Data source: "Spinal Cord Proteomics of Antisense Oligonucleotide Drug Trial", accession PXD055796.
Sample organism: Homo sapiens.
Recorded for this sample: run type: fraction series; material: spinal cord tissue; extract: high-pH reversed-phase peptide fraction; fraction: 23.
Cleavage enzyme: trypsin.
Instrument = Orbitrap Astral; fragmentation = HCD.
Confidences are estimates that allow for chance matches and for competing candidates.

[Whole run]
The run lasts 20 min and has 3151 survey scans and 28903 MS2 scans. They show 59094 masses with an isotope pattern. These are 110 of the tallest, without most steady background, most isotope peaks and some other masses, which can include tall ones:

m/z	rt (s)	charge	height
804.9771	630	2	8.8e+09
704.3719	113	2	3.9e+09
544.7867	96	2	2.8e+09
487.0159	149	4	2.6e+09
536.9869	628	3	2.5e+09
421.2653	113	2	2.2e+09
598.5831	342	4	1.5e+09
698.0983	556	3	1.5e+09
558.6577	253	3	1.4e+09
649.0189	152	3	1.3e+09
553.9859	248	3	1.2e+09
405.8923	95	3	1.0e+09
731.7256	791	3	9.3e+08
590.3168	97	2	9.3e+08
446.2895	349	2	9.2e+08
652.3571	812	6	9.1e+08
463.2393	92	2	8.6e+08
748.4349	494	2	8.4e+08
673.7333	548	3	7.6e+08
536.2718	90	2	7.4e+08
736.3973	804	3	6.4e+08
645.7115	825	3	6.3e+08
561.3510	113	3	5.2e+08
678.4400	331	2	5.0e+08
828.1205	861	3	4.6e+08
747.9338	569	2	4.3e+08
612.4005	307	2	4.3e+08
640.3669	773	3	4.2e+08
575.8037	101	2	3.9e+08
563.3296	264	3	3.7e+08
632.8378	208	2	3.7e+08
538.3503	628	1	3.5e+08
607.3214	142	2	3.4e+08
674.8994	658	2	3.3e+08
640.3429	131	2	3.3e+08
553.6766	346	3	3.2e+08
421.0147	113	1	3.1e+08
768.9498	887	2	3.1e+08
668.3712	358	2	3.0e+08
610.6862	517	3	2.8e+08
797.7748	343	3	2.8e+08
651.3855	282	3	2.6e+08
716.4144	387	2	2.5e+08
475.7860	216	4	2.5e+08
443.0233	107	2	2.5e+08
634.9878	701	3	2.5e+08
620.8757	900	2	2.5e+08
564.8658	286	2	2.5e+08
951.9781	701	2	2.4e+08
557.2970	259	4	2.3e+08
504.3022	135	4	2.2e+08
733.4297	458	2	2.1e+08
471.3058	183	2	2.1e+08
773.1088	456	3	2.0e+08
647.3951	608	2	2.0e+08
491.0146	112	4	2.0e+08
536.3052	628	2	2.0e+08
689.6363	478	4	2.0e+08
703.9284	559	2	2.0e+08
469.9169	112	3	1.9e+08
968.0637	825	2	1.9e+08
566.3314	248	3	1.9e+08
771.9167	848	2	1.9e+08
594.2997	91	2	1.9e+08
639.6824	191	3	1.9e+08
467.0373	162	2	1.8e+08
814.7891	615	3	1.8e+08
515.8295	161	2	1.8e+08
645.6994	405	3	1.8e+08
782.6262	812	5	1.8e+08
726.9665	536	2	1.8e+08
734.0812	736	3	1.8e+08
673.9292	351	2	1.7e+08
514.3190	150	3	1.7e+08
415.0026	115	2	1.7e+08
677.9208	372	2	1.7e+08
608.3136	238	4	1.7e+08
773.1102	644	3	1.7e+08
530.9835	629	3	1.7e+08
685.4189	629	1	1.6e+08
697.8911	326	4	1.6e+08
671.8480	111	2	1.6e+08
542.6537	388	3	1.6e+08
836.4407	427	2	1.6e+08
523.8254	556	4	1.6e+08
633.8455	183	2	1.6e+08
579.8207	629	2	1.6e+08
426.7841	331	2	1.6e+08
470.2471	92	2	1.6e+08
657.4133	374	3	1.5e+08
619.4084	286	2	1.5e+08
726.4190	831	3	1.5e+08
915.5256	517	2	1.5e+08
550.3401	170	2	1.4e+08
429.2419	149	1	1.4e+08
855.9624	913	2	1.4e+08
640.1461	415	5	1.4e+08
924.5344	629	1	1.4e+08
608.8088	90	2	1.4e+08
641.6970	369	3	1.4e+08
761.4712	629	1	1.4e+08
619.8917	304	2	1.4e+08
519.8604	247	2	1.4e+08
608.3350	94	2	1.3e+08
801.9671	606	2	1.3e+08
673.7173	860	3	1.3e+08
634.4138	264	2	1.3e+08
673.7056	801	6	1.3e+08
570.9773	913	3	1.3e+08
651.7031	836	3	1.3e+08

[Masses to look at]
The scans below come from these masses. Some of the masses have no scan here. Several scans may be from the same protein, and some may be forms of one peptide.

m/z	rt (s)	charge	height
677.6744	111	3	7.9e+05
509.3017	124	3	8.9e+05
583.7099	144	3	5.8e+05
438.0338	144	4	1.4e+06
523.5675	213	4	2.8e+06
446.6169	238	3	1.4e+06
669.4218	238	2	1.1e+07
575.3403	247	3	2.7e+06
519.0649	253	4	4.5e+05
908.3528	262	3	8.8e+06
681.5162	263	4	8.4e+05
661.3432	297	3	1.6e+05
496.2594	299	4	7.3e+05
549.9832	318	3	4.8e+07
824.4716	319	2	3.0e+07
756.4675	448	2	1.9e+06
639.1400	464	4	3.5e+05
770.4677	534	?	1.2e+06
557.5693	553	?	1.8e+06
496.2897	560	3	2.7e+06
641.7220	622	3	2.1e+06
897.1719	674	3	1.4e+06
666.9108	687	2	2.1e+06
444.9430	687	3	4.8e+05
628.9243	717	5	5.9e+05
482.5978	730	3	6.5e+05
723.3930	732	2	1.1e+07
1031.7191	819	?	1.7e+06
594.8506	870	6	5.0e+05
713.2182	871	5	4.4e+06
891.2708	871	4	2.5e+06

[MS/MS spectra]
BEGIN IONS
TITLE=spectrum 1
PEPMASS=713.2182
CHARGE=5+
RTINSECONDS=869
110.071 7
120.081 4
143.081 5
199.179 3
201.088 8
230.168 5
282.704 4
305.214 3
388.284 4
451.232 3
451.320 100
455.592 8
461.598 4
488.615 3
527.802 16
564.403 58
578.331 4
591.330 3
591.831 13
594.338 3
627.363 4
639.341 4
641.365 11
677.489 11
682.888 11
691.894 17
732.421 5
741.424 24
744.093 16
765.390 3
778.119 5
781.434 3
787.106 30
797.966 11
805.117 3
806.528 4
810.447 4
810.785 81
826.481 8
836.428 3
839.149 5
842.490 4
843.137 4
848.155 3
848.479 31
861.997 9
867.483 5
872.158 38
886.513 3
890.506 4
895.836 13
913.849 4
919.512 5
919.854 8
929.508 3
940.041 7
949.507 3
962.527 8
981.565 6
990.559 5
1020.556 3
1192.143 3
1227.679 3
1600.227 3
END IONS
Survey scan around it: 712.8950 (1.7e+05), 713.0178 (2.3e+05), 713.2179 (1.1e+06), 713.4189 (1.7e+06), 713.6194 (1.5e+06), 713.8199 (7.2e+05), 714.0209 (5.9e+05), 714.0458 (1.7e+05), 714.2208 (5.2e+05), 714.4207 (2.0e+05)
Fragment matches: y1 +K(+304.21) (451.32), y2 +L (564.40), y2^2 (282.70), y3 +L (677.49), y4 +E (806.53), y13^2 (842.49), b4^2 (527.80), b5^2 +Q (591.83), b6^2 +V (641.37), b7^2 +T (691.89), b8^2 +V (741.42), b9^2 +I (797.97), b10^2 +G (826.48), b11^2 +A (862.00), b12^2 +G (890.51), b13^2 +V (940.04), b14^2 +T (990.56), b16^3 +LH (744.09), b17^3 +E (787.11), b18^3 +A (810.79), b19^3 +L (848.48), b20^3 +A (872.16), b21^3 +A (895.84), b22^3 +A (919.51), b23^3 +E (962.53), b7-18^2 (682.89), b8-18^2 (732.42), b14-18^2 (981.57), AA internal (143.08), EA internal (201.09), LHEA internal (451.23), Imm-H (110.07), intact tag (305.21), b22^3 isotope (919.85)
Ranked matches:
1) (+304.21)-SK(+304.21)DDQVTVIGAGVTLHEALAAAELLK(+304.21) | secure, 99%
From: Transketolase (TKT, P29401)

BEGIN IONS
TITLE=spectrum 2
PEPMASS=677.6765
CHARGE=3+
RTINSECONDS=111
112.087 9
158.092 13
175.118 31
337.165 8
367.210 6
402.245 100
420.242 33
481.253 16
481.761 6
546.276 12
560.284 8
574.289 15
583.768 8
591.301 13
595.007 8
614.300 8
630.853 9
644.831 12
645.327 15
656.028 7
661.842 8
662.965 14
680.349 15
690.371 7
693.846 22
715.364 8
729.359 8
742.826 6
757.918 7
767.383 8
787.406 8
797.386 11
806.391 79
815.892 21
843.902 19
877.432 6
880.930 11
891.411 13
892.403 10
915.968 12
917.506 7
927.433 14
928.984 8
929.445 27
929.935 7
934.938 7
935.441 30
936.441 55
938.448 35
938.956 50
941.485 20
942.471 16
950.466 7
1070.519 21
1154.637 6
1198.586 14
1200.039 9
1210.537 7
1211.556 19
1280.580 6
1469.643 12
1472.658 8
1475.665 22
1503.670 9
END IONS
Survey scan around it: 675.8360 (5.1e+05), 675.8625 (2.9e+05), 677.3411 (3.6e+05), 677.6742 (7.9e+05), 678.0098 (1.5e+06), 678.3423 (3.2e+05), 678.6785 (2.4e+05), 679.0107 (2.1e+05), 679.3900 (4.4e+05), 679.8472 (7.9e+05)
Fragment matches: y1 +R (175.12), y4 +GLG (402.25), y6 +GD (574.29), y7 +A (645.33), y9 +AA (787.41), y11 +GP (941.49), y12 +E (1070.52), y18^2 (806.39), b1 +(+304.21)-D (420.24), b4 +GGG (591.30), b5 +V (690.37), b7^2 +RD (481.25), b12^2 (693.85), b13^2 +A (729.36), b16^2 +GDG (843.90), y1-17 (158.09), y18-18^2 (797.39), b10-17^2 (614.30), Imm-R-17 (112.09)
Ranked matches:
1) (+304.21)-DGGGVRDEGPAAAGDGLGR | secure, 99%
From: Solute carrier family 12 member 2 (SLC12A2, P55011)

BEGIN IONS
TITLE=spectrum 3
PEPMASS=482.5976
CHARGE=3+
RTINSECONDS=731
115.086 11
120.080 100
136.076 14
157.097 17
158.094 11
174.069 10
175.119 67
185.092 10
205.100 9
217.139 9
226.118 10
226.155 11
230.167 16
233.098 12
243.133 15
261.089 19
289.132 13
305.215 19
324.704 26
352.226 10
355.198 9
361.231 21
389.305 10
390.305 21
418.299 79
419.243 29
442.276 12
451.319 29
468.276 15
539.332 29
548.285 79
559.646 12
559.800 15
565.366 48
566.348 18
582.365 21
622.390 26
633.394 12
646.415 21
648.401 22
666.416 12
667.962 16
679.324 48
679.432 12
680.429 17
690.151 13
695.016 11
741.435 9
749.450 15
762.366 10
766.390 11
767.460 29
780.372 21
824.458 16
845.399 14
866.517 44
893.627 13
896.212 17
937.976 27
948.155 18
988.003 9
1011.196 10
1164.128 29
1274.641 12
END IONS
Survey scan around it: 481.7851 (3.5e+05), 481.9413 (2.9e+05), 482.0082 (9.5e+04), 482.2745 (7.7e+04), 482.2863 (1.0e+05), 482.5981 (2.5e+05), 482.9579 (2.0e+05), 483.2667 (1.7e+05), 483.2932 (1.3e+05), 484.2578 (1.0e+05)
Fragment matches: y1 +R (175.12), y3 +LM (419.24), y4 +E (548.29), y5 +M (679.32), y6 +T (780.37), b1 +(+304.21)-L (418.30), b2 +F (565.37), b3 +T (666.42), b4 +T (767.46), y1-17 (158.09), y2-17 (289.13), y6-18 (762.37), b3-18 (648.40), b4-18 (749.45), a1 (390.31), EL internal (243.13), ME internal (261.09), Imm-F (120.08), intact tag (305.22)
Ranked matches:
1) (+304.21)-LFTTMELMR | secure, 99%
From: 26S proteasome non-ATPase regulatory subunit 12 (PSMD12, O00232)

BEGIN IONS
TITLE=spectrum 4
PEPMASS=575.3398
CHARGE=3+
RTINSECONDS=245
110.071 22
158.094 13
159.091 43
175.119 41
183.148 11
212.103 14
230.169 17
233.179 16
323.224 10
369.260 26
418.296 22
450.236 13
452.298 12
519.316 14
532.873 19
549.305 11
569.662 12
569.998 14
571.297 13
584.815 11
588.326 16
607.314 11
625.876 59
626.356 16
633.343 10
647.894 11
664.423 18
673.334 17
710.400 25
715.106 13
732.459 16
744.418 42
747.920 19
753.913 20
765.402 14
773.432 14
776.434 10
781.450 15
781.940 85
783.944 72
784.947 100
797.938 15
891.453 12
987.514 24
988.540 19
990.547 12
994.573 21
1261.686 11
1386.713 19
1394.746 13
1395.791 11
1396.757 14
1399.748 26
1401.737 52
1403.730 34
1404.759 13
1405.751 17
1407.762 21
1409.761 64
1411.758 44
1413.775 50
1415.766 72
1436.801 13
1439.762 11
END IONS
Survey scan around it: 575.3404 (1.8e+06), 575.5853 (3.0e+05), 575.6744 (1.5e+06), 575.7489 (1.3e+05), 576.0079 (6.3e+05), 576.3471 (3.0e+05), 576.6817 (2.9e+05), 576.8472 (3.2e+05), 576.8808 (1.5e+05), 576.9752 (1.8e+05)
Fragment matches: y1 +R (175.12), y4 +NWL (588.33), y6 +GV (744.42), y8 +NE (987.51), b1^2 +(+304.21)-K(+304.21) (369.26), b4^2 +NEG (519.32), b6^2 +VN (625.88), b7 +W (1436.80), y1-17 (158.09), y4-17 (571.30), b7-17^2 (710.40), precursor-17^3 (569.66), Imm-W (159.09), precursor-17^3 isotope (570.00)
Ranked matches:
1) (+304.21)-K(+304.21)NEGVNWLR | secure, 99%
From: Charged multivesicular body protein 1a (CHMP1A, Q9HD42)

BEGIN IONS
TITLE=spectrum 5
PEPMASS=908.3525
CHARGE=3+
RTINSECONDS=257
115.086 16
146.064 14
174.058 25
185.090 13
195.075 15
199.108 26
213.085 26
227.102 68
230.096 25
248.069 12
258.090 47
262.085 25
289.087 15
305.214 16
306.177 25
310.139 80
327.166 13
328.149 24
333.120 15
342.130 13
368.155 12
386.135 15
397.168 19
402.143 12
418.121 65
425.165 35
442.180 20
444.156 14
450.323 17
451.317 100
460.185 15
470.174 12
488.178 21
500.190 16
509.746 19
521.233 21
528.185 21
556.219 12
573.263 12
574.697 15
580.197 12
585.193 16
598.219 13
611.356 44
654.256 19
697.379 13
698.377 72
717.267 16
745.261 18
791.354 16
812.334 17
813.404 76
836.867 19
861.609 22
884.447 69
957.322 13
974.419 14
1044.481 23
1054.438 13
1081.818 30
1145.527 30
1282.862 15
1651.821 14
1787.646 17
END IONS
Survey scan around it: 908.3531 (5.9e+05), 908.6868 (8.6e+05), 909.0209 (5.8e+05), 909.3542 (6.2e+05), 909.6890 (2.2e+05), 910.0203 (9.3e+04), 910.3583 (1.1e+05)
Fragment matches: y1 +K(+304.21) (451.32), y2 +C(+57.02) (611.36), y2^2 (306.18), y3 +S (698.38), y4 +D (813.40), y5 +A (884.45), y6 +C(+57.02) (1044.48), y7 +T (1145.53), y7^2 (573.26), y15^2 (974.42), y16^2 +C(+57.02) (1054.44), b1 +(+42.01)-M (174.06), b2 +D (289.09), b3 +P (386.14), y13-18^2 (836.87), b5-18 (598.22), a1 (146.06), PET-18 internal (310.14), PET internal (328.15), TC(+57.02)A internal (333.12), DPE internal (342.13), C(+57.02)PSG internal (402.14), C(+57.02)PC(+57.02) internal (418.12), PETC(+57.02) internal (488.18), PC(+57.02)PSGG internal (556.22), PETC(+57.02)PC(+57.02) internal (745.26), intact tag (305.21)
Ranked matches:
1) (+42.01)-MDPETC(+57.02)PC(+57.02)PSGGSC(+57.02)TC(+57.02)ADSC(+57.02)K(+304.21) | secure, 99%
From: Metallothionein-3 (MT3, P25713)

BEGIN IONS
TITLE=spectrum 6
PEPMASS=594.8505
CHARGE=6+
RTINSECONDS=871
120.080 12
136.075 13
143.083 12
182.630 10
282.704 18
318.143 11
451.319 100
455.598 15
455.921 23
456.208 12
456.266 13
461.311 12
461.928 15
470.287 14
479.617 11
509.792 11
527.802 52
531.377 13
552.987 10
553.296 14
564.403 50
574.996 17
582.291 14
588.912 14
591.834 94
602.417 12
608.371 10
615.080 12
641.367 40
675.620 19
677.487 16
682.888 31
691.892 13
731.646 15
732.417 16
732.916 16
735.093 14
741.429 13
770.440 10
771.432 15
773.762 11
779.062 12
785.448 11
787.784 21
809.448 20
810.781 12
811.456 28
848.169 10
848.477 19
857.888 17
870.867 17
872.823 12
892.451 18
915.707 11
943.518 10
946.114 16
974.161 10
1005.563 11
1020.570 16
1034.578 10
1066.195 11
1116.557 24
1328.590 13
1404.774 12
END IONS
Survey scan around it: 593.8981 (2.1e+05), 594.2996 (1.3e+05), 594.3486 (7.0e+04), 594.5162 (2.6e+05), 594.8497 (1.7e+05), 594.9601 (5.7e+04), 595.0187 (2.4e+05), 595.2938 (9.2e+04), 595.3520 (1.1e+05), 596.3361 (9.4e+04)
Fragment matches: y1 +K(+304.21) (451.32), y2 +L (564.40), y2^2 (282.70), y3 +L (677.49), b3^2 +(+304.21)-SK(+304.21)D (470.29), b4^2 +D (527.80), b5^2 +Q (591.83), b6^2 +V (641.37), b7^2 +T (691.89), b8^2 +V (741.43), b18^3 (810.78), b19^3 +L (848.48), b7-18^2 (682.89), b8-18^2 (732.42), b8-17^2 (732.92)
Ranked matches:
1) (+304.21)-SK(+304.21)DDQVTVIGAGVTLHEALAAAELLK(+304.21) at M+2 | probable, 90%
From: Transketolase (TKT, P29401)

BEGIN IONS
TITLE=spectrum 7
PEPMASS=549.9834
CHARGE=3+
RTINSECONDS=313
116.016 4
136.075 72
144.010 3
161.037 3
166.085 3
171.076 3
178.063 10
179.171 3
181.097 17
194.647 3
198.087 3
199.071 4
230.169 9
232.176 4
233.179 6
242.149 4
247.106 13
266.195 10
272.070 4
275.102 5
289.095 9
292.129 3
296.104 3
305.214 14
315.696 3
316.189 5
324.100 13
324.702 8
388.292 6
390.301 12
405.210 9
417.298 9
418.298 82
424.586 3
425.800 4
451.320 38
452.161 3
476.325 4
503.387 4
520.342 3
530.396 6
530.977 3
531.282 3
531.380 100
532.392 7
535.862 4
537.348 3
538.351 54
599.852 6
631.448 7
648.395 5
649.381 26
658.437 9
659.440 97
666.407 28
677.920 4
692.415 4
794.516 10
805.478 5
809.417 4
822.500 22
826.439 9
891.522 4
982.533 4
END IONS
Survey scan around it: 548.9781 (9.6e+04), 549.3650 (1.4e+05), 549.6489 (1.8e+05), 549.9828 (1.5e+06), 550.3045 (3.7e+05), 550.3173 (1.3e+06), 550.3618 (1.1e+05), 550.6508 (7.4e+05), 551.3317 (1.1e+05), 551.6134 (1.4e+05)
Fragment matches: y1 +K(+304.21) (451.32), y2 +S (538.35), y3 +Q (666.41), y4 +C(+57.02) (826.44), b1 +(+304.21)-L (418.30), b2 +I (531.38), b3 +Q (659.44), b4 +Y (822.50), b5 +C(+57.02) (982.53), y2-18 (520.34), y3-18 (648.40), y3-17 (649.38), y3-18^2 (324.70), y4-17 (809.42), y4-17^2 (405.21), b4-17 (805.48), a1 (390.30), a2 (503.39), a3 (631.45), IQ internal (242.15), C(+57.02)Q internal (289.10), QY internal (292.13), YC(+57.02)-28 internal (296.10), YC(+57.02) internal (324.10), QYC(+57.02) internal (452.16), Imm-Y (136.08), intact tag (305.21)
Ranked matches:
1) (+304.21)-LIQYC(+57.02)QSK(+304.21) | secure, 99%
From: Aldo-keto reductase family 1 member B1 (AKR1B1, P15121)

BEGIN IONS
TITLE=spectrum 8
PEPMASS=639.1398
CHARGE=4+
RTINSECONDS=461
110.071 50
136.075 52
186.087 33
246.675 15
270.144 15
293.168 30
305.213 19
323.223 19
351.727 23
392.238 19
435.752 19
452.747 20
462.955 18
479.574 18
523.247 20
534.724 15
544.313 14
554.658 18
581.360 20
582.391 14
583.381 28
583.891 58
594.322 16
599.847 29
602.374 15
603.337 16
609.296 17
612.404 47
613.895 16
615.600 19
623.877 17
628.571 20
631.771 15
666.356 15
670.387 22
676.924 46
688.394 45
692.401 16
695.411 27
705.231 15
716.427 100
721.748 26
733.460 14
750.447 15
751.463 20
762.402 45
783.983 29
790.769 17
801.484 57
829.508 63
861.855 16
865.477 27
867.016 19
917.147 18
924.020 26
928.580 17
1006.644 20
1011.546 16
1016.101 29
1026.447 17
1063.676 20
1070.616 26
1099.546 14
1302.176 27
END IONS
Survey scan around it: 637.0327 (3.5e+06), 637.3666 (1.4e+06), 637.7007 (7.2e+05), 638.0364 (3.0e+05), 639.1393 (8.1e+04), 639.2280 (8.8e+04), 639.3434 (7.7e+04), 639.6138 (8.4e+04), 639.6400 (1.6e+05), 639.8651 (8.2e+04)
Fragment matches: y5^2 (583.89), y6^2 +G (612.40), y7^2 +E (676.92), y8^2 +I (733.46), y9^2 +T (783.98), b5 (688.39), b6 +L (801.48), b5-18 (670.39), b9-18 (1070.62), intact tag (305.21)
Ranked matches:
1) (+304.21)-AGPGTLSVTIEGPSK(+304.21)VK(+304.21) | probable, 90%
From: Filamin-B (FLNB, O75369)

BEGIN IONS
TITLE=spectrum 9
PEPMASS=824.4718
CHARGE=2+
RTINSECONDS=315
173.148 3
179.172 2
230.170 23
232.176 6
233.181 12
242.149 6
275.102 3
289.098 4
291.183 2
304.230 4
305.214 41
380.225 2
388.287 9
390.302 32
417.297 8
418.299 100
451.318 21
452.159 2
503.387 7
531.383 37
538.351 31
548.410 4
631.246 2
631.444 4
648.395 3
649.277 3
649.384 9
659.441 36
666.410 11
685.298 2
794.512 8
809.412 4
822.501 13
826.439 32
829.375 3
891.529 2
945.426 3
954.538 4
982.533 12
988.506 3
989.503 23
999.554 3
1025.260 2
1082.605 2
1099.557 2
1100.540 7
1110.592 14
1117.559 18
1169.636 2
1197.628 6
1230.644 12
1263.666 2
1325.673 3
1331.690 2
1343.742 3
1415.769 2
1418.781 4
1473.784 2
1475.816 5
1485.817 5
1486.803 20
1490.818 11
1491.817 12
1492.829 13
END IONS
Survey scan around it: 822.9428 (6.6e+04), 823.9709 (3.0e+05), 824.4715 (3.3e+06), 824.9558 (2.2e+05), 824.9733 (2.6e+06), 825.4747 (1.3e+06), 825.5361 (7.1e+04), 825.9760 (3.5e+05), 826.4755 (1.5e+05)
Same neutral mass as scan 7, in a different charge state and at about the same time. The peaks in common include scan 7's b2, b3, b4, b5, y1, y2, y3 and y4.
Fragment matches: y1 +K(+304.21) (451.32), y2 +S (538.35), y3 +Q (666.41), y4 +C(+57.02) (826.44), y5 +Y (989.50), y6 +Q (1117.56), y7 +I (1230.64), b1 +(+304.21)-L (418.30), b2 +I (531.38), b3 +Q (659.44), b4 +Y (822.50), b5 +C(+57.02) (982.53), b6 +Q (1110.59), b7 +S (1197.63), y3-18 (648.40), y3-17 (649.38), y4-17 (809.41), y6-18 (1099.56), y6-17 (1100.54), a1 (390.30), a2 (503.39), a3 (631.44), a4 (794.51), a5 (954.54), a7 (1169.64), IQ internal (242.15), C(+57.02)Q internal (289.10), QYC(+57.02) internal (452.16), intact tag (305.21)
Ranked matches:
1) (+304.21)-LIQYC(+57.02)QSK(+304.21) | secure, 99%
From: Aldo-keto reductase family 1 member B1 (AKR1B1, P15121)

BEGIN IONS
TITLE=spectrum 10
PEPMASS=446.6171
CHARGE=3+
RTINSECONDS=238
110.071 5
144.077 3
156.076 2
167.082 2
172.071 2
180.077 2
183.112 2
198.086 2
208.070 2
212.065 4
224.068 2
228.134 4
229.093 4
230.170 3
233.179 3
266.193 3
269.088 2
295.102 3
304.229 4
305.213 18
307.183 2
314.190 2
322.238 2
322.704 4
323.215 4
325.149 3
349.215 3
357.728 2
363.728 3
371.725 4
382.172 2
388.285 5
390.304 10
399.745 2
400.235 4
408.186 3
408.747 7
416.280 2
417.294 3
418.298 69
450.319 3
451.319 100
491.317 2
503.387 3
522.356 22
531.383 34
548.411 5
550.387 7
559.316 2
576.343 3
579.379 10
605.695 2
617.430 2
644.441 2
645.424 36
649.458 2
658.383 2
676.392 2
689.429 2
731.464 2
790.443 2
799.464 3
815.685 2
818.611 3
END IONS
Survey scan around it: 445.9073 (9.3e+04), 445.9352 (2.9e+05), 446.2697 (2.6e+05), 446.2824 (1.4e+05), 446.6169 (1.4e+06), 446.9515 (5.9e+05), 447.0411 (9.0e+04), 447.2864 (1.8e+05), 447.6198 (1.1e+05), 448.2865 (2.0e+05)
Fragment matches: y1 +K(+304.21) (451.32), y2 +A (522.36), y3 +G (579.38), b1 +(+304.21)-L (418.30), b2 +L (531.38), b3 +N (645.42), y4-17 (676.39), y5-17 (790.44), b5-17 (799.46), a1 (390.30), a2 (503.39), a3 (617.43), NG-28 internal (144.08), NG internal (172.07), LN internal (228.13), NN internal (229.09), intact tag (305.21)
Ranked matches:
1) (+304.21)-LLNNGAK(+304.21) | secure, 99%
From: Aldo-keto reductase family 1 member B1 (AKR1B1, P15121)

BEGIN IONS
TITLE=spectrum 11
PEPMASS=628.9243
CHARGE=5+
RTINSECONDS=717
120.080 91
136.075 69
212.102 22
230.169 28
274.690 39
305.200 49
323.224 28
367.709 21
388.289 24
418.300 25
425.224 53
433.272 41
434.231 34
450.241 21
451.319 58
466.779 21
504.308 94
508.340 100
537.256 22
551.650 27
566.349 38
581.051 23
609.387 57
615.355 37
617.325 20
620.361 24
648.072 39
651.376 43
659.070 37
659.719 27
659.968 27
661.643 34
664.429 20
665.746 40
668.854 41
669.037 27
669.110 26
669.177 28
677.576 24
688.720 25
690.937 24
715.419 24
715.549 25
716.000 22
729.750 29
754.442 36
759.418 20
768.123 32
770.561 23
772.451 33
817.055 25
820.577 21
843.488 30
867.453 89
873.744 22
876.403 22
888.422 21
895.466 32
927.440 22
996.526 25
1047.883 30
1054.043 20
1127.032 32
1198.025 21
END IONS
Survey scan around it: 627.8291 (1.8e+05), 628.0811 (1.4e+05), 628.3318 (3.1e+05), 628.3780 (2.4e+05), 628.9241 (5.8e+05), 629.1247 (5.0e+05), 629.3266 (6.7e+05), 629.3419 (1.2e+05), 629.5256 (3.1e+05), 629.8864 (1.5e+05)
Fragment matches: y1 +K(+304.21) (451.32), y2 +G (508.34), y3 +T (609.39), y3^2 (305.20), y4 +Y (772.45), y5 +A (843.49), b1 +(+304.21)-Q (433.27), b2 +A (504.31), b3 +F (651.38), b5 +TD (867.45), y4-18 (754.44), Imm-F (120.08), Imm-Y (136.08)
Ranked matches:
1) (+304.21)-QAFTDVATGSLGQGLGAAC(+57.02)GMAYTGK(+304.21) | probable, 90%
From: Transketolase (TKT, P29401)

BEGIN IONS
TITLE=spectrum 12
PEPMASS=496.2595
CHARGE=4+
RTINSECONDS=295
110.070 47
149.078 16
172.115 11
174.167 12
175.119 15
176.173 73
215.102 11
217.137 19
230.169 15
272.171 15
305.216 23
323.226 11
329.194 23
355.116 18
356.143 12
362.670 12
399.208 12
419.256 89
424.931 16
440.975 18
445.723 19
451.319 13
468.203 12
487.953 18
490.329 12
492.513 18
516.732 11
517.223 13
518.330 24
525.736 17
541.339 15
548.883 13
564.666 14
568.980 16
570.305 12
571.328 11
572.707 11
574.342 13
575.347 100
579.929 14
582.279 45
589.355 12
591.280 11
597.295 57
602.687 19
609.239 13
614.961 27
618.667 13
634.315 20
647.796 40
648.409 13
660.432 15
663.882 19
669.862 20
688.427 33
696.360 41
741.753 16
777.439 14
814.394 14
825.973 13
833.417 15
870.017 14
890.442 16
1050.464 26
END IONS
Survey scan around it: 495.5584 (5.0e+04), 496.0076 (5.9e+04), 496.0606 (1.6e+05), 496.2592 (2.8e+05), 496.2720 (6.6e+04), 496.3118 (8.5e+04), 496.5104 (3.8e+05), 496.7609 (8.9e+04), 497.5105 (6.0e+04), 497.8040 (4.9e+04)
Fragment matches: y1 +R (175.12), y2 +P (272.17), y3 +G (329.19), y5 +HM (597.30), y6 +V (696.36), y7 +H (833.42), y8 +G (890.44), y8^2 (445.72), y9 +C(+57.02) (1050.46), y9^2 (525.74), y10^2 +I (582.28), y11^2 +M (647.80), b1 +(+304.21)-N (419.26), b2 +V (518.33), b3 +G (575.35), b4 +L (688.43), y9-17^2 (517.22), a2 (490.33), a4 (660.43), C(+57.02)GH internal (355.12), IC(+57.02)GH internal (468.20), Imm-H (110.07)
Ranked matches:
1) (+304.21)-NVGLMIC(+57.02)GHVHMGPR | secure, 99%
From: Solute carrier family 12 member 2 (SLC12A2, P55011)

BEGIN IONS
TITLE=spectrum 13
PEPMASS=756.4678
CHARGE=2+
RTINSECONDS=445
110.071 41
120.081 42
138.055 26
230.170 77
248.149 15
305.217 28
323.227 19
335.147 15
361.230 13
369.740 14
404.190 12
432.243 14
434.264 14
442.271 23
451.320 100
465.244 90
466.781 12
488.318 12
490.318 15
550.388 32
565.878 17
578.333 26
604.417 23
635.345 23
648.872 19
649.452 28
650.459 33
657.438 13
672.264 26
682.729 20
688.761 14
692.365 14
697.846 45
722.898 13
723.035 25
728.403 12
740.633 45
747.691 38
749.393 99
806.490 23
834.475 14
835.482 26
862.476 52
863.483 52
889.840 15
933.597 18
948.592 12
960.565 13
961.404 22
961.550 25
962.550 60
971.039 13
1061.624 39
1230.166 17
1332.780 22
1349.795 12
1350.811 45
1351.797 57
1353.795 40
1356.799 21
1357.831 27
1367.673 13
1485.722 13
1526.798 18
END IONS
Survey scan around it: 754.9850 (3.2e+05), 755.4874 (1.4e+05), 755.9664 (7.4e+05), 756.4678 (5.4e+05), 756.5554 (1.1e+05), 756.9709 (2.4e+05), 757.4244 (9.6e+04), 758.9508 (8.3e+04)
Fragment matches: y1 +K(+304.21) (451.32), y2 +V (550.39), y3 +V (649.45), y6 +GNI (933.60), b1 +(+304.21)-C(+57.02) (465.24), b2 +L (578.33), b3 +G (635.35), b4 +N (749.39), b5 +I (862.48), b6 +V (961.55), y3 isotope (650.46), b5 isotope (863.48), b6 isotope (962.55)
Ranked matches:
1) (+304.21)-C(+57.02)LGNIVVK(+304.21) at M+1 | secure, 99%
From: Acyl-CoA synthetase short-chain family member 3, mitochondrial (ACSS3, Q9H6R3)

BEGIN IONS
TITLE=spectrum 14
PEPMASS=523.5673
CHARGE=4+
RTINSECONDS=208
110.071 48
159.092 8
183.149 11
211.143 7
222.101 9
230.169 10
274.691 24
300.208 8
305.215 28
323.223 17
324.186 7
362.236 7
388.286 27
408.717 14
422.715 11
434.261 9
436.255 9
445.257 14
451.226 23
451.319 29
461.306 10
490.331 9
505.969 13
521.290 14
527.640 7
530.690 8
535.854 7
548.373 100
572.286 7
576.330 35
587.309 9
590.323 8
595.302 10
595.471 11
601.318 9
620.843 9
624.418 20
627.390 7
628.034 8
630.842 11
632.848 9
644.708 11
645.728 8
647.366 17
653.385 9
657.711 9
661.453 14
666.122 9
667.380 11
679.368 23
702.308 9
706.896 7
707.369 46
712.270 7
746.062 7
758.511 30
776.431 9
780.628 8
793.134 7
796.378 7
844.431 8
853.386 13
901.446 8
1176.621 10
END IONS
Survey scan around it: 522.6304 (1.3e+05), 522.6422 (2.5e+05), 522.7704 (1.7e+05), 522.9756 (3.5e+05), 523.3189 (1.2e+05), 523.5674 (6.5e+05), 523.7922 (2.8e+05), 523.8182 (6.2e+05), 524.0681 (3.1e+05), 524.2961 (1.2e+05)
Fragment matches: y1 +K(+304.21) (451.32), y2 +P (548.37), y2^2 (274.69), y3 +L (661.45), y4 +P (758.51), y6^2 +GK(+304.21) (624.42), b1 +(+304.21)-E (434.26), b2 +S (521.29), b3 +W (707.37), b4 +H (844.43), b4^2 (422.72), b5 +G (901.45), b5^2 (451.23), b6^2 +K(+304.21) (667.38), b6^3 (445.26), b7-18^2 (706.90), a3 (679.37), PL-28 internal (183.15), PL internal (211.14), GK(+304.21) internal (490.33), HGK(+304.21) internal (627.39), Imm-H (110.07), Imm-W (159.09), intact tag (305.22)
Ranked matches:
1) (+304.21)-ESWHGK(+304.21)PLPK(+304.21) | secure, 99%
From: Transketolase (TKT, P29401)

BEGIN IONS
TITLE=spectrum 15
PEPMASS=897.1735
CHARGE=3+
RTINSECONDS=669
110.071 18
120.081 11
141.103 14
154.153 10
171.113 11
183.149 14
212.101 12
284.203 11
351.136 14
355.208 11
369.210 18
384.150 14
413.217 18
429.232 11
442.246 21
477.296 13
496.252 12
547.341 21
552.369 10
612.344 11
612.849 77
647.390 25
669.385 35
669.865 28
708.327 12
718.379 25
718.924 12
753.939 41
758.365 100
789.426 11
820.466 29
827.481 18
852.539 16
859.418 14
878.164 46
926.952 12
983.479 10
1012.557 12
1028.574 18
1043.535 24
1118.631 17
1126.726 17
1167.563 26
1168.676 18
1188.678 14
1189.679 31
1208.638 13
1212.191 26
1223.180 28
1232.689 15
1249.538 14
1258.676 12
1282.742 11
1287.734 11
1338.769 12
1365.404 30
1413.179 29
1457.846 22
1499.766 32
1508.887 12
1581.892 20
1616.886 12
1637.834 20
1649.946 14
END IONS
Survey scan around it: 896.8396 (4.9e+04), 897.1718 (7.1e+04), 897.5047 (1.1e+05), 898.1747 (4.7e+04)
Fragment matches: no assignments
Ranked matches: no confident match

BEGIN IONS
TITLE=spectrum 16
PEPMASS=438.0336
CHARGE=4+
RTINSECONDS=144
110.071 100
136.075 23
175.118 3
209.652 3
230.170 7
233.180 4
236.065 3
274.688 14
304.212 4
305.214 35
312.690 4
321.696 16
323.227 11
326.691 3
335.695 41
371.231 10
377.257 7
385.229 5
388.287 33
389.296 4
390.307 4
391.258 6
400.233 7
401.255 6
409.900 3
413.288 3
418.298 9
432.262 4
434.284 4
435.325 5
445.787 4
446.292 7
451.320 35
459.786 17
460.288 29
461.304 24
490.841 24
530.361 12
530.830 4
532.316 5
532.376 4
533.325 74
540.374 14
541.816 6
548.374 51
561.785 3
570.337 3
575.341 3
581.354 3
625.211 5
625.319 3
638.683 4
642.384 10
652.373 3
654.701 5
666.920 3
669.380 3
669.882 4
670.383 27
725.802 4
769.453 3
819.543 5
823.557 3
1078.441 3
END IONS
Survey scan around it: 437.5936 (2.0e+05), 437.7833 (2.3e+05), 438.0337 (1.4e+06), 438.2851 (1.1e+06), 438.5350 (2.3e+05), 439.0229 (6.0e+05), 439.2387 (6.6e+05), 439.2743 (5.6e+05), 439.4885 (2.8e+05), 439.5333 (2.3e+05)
Fragment matches: y1 +K(+304.21) (451.32), y2 +P (548.37), y2^2 (274.69), y3^2 +K(+304.21) (490.84), y4^2 +V (540.37), b1 +(+304.21)-I (418.30), b2 +D (533.33), b3 +H (670.38), b3^2 (335.70), b4 +V (769.45), b4^2 (385.23), b5^3 +K(+304.21) (401.26), y2-18 (530.36), b3-18 (652.37), b3-18^2 (326.69), a1 (390.31), a3 (642.38), VK(+304.21) internal (532.38), Imm-H (110.07), intact tag (305.21)
Ranked matches:
1) (+304.21)-IDHVK(+304.21)PK(+304.21) | secure, 99%
From: Acyl-CoA synthetase short-chain family member 3, mitochondrial (ACSS3, Q9H6R3)

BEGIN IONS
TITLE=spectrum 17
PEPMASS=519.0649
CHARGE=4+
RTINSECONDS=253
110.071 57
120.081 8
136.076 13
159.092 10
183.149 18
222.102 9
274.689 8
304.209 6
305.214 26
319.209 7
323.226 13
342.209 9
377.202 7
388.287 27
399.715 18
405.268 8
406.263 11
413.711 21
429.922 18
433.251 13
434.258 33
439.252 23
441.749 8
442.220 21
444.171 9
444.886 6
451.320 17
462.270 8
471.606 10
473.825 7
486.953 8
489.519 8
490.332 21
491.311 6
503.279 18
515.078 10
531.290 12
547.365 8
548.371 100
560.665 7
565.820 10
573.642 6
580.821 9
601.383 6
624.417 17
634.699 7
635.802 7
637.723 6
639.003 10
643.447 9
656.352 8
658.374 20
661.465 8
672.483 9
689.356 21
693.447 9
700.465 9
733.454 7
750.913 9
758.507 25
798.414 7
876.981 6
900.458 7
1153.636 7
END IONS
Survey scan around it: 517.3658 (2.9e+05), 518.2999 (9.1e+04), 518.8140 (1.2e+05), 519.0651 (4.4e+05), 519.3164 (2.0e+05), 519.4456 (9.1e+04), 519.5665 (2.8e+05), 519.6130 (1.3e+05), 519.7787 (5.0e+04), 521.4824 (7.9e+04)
Compared with scan 14, this peptide measures about 18.01 Da lighter. Recurring here: that scan's b1, y1, y2, y2^2, y3, y4 and y6^2. Shifted by that mass, divided by the ion's charge: that scan's b2 to 503.28, b3 to 689.36, b4^2 to 413.71, b5^2 to 442.22, b6^2 to 658.37.
Fragment matches: y1 +K(+304.21) (451.32), y2 +P (548.37), y2^2 (274.69), y3 +L (661.47), y4 +P (758.51), y6^2 +GK(+304.21) (624.42), b1 +(+304.21)-E (434.26), b2 +S(-18.01) (503.28), b3 +W (689.36), b4^2 +H (413.71), b5^2 +G (442.22), b6^2 +K(+304.21) (658.37), b6^3 (439.25), b7^3 +P (471.61), y3-18 (643.45), a1 (406.26), GK(+304.21) internal (490.33), GK(+304.21)PL internal (700.47), Imm-H (110.07), Imm-W (159.09), intact tag (305.21)
Ranked matches:
1) (+304.21)-ES(-18.01)WHGK(+304.21)PLPK(+304.21) | probable, 85%
From: Transketolase (TKT, P29401)

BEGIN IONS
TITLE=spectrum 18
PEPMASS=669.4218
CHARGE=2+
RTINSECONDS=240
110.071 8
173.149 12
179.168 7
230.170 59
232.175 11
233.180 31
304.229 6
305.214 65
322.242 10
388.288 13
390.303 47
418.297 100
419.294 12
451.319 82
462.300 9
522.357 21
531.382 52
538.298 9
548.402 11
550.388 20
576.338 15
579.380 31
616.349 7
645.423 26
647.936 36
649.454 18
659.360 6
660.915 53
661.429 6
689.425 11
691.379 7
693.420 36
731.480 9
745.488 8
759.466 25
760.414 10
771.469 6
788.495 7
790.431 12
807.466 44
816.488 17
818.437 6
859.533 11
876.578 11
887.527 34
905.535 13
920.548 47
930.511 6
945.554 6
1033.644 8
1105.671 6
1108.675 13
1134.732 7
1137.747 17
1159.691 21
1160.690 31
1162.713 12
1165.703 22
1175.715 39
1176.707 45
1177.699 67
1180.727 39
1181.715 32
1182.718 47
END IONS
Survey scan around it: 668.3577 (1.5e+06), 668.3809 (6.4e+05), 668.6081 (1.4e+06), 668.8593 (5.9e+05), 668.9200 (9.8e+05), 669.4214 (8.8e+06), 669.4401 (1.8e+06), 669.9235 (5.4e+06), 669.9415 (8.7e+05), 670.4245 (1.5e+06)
The same neutral mass as scan 10, in a different charge state and at about the same time. The peaks in common include scan 10's b1, b2, b3, y1, y2 and y3.
Fragment matches: y1 +K(+304.21) (451.32), y2 +A (522.36), y3 +G (579.38), y4 +N (693.42), y5 +N (807.47), y6 +L (920.55), b1 +(+304.21)-L (418.30), b2 +L (531.38), b3 +N (645.42), b4 +N (759.47), b5 +G (816.49), b6 +A (887.53), y5-17 (790.43), a1 (390.30), a5 (788.50), a6 (859.53), precursor-17^2 (660.92), intact tag (305.21)
Ranked matches:
1) (+304.21)-LLNNGAK(+304.21) | secure, 99%
From: Aldo-keto reductase family 1 member B1 (AKR1B1, P15121)

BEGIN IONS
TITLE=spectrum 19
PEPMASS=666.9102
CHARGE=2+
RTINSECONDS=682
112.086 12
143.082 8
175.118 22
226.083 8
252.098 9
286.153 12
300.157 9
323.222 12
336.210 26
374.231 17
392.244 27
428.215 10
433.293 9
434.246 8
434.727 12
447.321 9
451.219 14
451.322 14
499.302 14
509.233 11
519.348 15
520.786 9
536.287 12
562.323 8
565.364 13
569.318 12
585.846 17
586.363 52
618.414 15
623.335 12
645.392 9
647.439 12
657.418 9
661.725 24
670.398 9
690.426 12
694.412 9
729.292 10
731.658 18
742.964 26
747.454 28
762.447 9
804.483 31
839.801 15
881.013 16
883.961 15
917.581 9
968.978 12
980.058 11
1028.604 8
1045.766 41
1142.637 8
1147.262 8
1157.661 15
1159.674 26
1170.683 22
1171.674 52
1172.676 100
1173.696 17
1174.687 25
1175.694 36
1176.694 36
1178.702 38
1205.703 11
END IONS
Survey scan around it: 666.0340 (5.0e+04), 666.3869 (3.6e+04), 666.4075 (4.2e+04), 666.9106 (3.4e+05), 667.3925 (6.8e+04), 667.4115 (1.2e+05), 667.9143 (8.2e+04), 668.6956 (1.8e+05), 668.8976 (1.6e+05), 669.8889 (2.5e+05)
Fragment matches: y1 +R (175.12), y5 (586.36), b1 +(+304.21)-S (392.24), b3 +LL (618.41), b4 +E (747.45), b5 +G (804.48), y2-17 (286.15), Imm-R-17 (112.09)
Ranked matches:
1) (+304.21)-SLLEGLLQR | secure, 99%
From: Beta-adrenergic receptor kinase 1 (GRK2, P25098) (or a close relative)

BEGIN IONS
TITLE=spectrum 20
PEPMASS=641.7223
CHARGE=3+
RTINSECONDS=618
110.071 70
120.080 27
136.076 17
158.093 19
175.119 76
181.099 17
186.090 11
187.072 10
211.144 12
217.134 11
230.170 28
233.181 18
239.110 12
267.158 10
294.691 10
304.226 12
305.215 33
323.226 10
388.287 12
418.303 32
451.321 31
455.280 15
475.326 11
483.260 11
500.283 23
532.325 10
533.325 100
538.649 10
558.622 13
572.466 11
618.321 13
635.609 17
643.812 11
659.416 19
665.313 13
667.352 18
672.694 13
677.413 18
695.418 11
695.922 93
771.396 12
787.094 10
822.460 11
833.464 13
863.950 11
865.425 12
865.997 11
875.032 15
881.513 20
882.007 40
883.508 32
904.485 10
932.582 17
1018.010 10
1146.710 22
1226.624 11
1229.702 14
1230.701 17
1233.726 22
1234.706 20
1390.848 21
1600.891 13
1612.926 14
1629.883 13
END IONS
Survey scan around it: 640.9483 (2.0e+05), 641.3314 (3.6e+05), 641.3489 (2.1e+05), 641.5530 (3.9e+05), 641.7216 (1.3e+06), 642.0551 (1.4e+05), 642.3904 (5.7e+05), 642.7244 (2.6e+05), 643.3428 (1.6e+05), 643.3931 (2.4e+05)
Fragment matches: y1 +R (175.12), y4 +PLD (500.28), y5 +K(+304.21) (932.58), y7 +TI (1146.71), y9 +PF (1390.85), y9^2 (695.92), b1 +(+304.21)-L (418.30), b2 +D (533.33), b10^2 (875.03), y1-17 (158.09), y4-17 (483.26), Imm-F (120.08), intact tag (305.22)
Ranked matches:
1) (+304.21)-LDPFTIK(+304.21)PLDR | secure, 99%
From: Transketolase (TKT, P29401)

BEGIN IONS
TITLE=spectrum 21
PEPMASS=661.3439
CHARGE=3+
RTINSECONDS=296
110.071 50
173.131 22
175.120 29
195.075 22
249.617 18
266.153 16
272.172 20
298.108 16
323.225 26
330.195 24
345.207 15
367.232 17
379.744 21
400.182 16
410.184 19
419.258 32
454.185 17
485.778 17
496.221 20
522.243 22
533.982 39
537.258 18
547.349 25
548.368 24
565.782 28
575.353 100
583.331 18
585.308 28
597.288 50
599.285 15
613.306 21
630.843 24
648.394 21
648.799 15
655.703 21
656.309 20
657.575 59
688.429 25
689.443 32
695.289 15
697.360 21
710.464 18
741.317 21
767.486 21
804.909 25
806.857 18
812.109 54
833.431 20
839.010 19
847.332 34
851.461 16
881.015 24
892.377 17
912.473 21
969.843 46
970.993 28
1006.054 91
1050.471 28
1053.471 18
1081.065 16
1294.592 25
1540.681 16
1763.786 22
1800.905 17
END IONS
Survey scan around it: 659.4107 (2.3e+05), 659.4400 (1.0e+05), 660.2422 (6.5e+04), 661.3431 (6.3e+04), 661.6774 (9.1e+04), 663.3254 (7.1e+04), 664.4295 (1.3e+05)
Same neutral mass as scan 12, at another charge and at about the same time. The peaks in common include that scan's b1, b3, b4, y1, y2, y5, y7 and y9.
Fragment matches: y1 +R (175.12), y2 +P (272.17), y5 +HMG (597.29), y7 +HV (833.43), y9 +C(+57.02)G (1050.47), y11 +MI (1294.59), b1 +(+304.21)-N (419.26), b3 +VG (575.35), b4 +L (688.43), a3 (547.35), C(+57.02)GHV internal (454.19), Imm-H (110.07)
Ranked matches:
1) (+304.21)-NVGLMIC(+57.02)GHVHMGPR | secure, 99%
From: Solute carrier family 12 member 2 (SLC12A2, P55011)

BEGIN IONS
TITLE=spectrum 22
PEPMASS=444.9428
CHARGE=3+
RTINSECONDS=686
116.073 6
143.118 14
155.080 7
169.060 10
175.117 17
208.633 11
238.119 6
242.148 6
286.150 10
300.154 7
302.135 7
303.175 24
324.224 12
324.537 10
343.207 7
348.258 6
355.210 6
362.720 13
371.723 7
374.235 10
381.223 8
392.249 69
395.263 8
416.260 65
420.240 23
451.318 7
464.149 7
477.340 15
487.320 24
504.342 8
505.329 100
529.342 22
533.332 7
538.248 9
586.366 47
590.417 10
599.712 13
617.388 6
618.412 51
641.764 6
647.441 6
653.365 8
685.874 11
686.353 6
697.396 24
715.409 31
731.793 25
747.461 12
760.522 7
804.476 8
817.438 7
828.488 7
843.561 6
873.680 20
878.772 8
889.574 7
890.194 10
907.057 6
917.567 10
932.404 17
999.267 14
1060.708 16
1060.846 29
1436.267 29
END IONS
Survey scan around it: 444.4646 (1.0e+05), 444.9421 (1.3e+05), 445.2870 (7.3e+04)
The same neutral mass as scan 19, at another charge and at about the same time. The peaks in common include that scan's b1, b3, b4, b5, y1 and y5.
Fragment matches: y1 +R (175.12), y2 +Q (303.18), y3 +L (416.26), y3^2 (208.63), y4 +L (529.34), y5 +G (586.37), y6 +E (715.41), y7 +L (828.49), b1 +(+304.21)-S (392.25), b2 +L (505.33), b3 +L (618.41), b4 +E (747.46), b5 +G (804.48), b6 +L (917.57), y2-17 (286.15), y6-18 (697.40), b2-18 (487.32), a2 (477.34), a3 (590.42), LQ internal (242.15), LEG internal (300.15)
Ranked matches:
1) (+304.21)-SLLEGLLQR | secure, 99%
From: Beta-adrenergic receptor kinase 1 (GRK2, P25098) (or a close relative)

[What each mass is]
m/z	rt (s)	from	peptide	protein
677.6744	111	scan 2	(+304.21)-DGGGVRDEGPAAAGDGLGR	SLC12A2
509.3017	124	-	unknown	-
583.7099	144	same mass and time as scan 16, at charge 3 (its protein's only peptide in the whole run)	(+304.21)-IDHVK(+304.21)PK(+304.21)	ACSS3 (rests on one peptide)
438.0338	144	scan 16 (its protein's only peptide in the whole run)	(+304.21)-IDHVK(+304.21)PK(+304.21)	ACSS3 (rests on one peptide)
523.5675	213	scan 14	(+304.21)-ESWHGK(+304.21)PLPK(+304.21)	TKT
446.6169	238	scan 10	(+304.21)-LLNNGAK(+304.21)	AKR1B1
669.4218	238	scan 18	(+304.21)-LLNNGAK(+304.21)	AKR1B1
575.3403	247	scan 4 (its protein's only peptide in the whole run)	(+304.21)-K(+304.21)NEGVNWLR	CHMP1A (rests on one peptide)
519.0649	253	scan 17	(+304.21)-ES(-18.01)WHGK(+304.21)PLPK(+304.21)	TKT
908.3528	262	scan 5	(+42.01)-MDPETC(+57.02)PC(+57.02)PSGGSC(+57.02)TC(+57.02)ADSC(+57.02)K(+304.21)	MT3
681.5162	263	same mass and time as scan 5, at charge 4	(+42.01)-MDPETC(+57.02)PC(+57.02)PSGGSC(+57.02)TC(+57.02)ADSC(+57.02)K(+304.21)	MT3
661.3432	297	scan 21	(+304.21)-NVGLMIC(+57.02)GHVHMGPR	SLC12A2
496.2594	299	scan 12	(+304.21)-NVGLMIC(+57.02)GHVHMGPR	SLC12A2
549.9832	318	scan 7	(+304.21)-LIQYC(+57.02)QSK(+304.21)	AKR1B1
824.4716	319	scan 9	(+304.21)-LIQYC(+57.02)QSK(+304.21)	AKR1B1
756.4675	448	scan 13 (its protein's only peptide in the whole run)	(+304.21)-C(+57.02)LGNIVVK(+304.21) at M+1	ACSS3 (rests on one peptide)
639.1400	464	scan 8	(+304.21)-AGPGTLSVTIEGPSK(+304.21)VK(+304.21)	FLNB
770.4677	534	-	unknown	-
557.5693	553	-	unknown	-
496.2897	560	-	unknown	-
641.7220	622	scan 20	(+304.21)-LDPFTIK(+304.21)PLDR	TKT
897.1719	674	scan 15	unknown	-
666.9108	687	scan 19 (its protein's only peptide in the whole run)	(+304.21)-SLLEGLLQR	GRK2 (or a close relative) (rests on one peptide)
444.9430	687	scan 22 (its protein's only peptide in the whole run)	(+304.21)-SLLEGLLQR	GRK2 (or a close relative) (rests on one peptide)
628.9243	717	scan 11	(+304.21)-QAFTDVATGSLGQGLGAAC(+57.02)GMAYTGK(+304.21)	TKT
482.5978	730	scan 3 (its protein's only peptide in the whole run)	(+304.21)-LFTTMELMR	PSMD12 (rests on one peptide)
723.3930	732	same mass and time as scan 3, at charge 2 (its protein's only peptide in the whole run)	(+304.21)-LFTTMELMR	PSMD12 (rests on one peptide)
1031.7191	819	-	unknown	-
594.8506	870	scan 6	(+304.21)-SK(+304.21)DDQVTVIGAGVTLHEALAAAELLK(+304.21) at M+2	TKT
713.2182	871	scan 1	(+304.21)-SK(+304.21)DDQVTVIGAGVTLHEALAAAELLK(+304.21)	TKT
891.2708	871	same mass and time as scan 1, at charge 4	(+304.21)-SK(+304.21)DDQVTVIGAGVTLHEALAAAELLK(+304.21)	TKT

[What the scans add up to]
- Scans 1, 6, 11, 14, 17 and 20: 4 peptides of Transketolase (TKT, P29401). These scans cover residues 115-140, 255-264, 498-523 and 532-542 of its 623 residues.
- Scans 2, 12 and 21: 2 peptides of Solute carrier family 12 member 2 (SLC12A2, P55011). These scans cover residues 52-70 and 814-828 of its 1212 residues.
- Scans 7, 9, 10 and 18: 2 peptides of Aldo-keto reductase family 1 member B1 (AKR1B1, P15121). These scans cover residues 6-12 and 196-203 of its 316 residues.
- Scans 13 and 16: 2 peptides of Acyl-CoA synthetase short-chain family member 3, mitochondrial (ACSS3, Q9H6R3). These scans cover residues 211-217 and 498-505 of its 686 residues.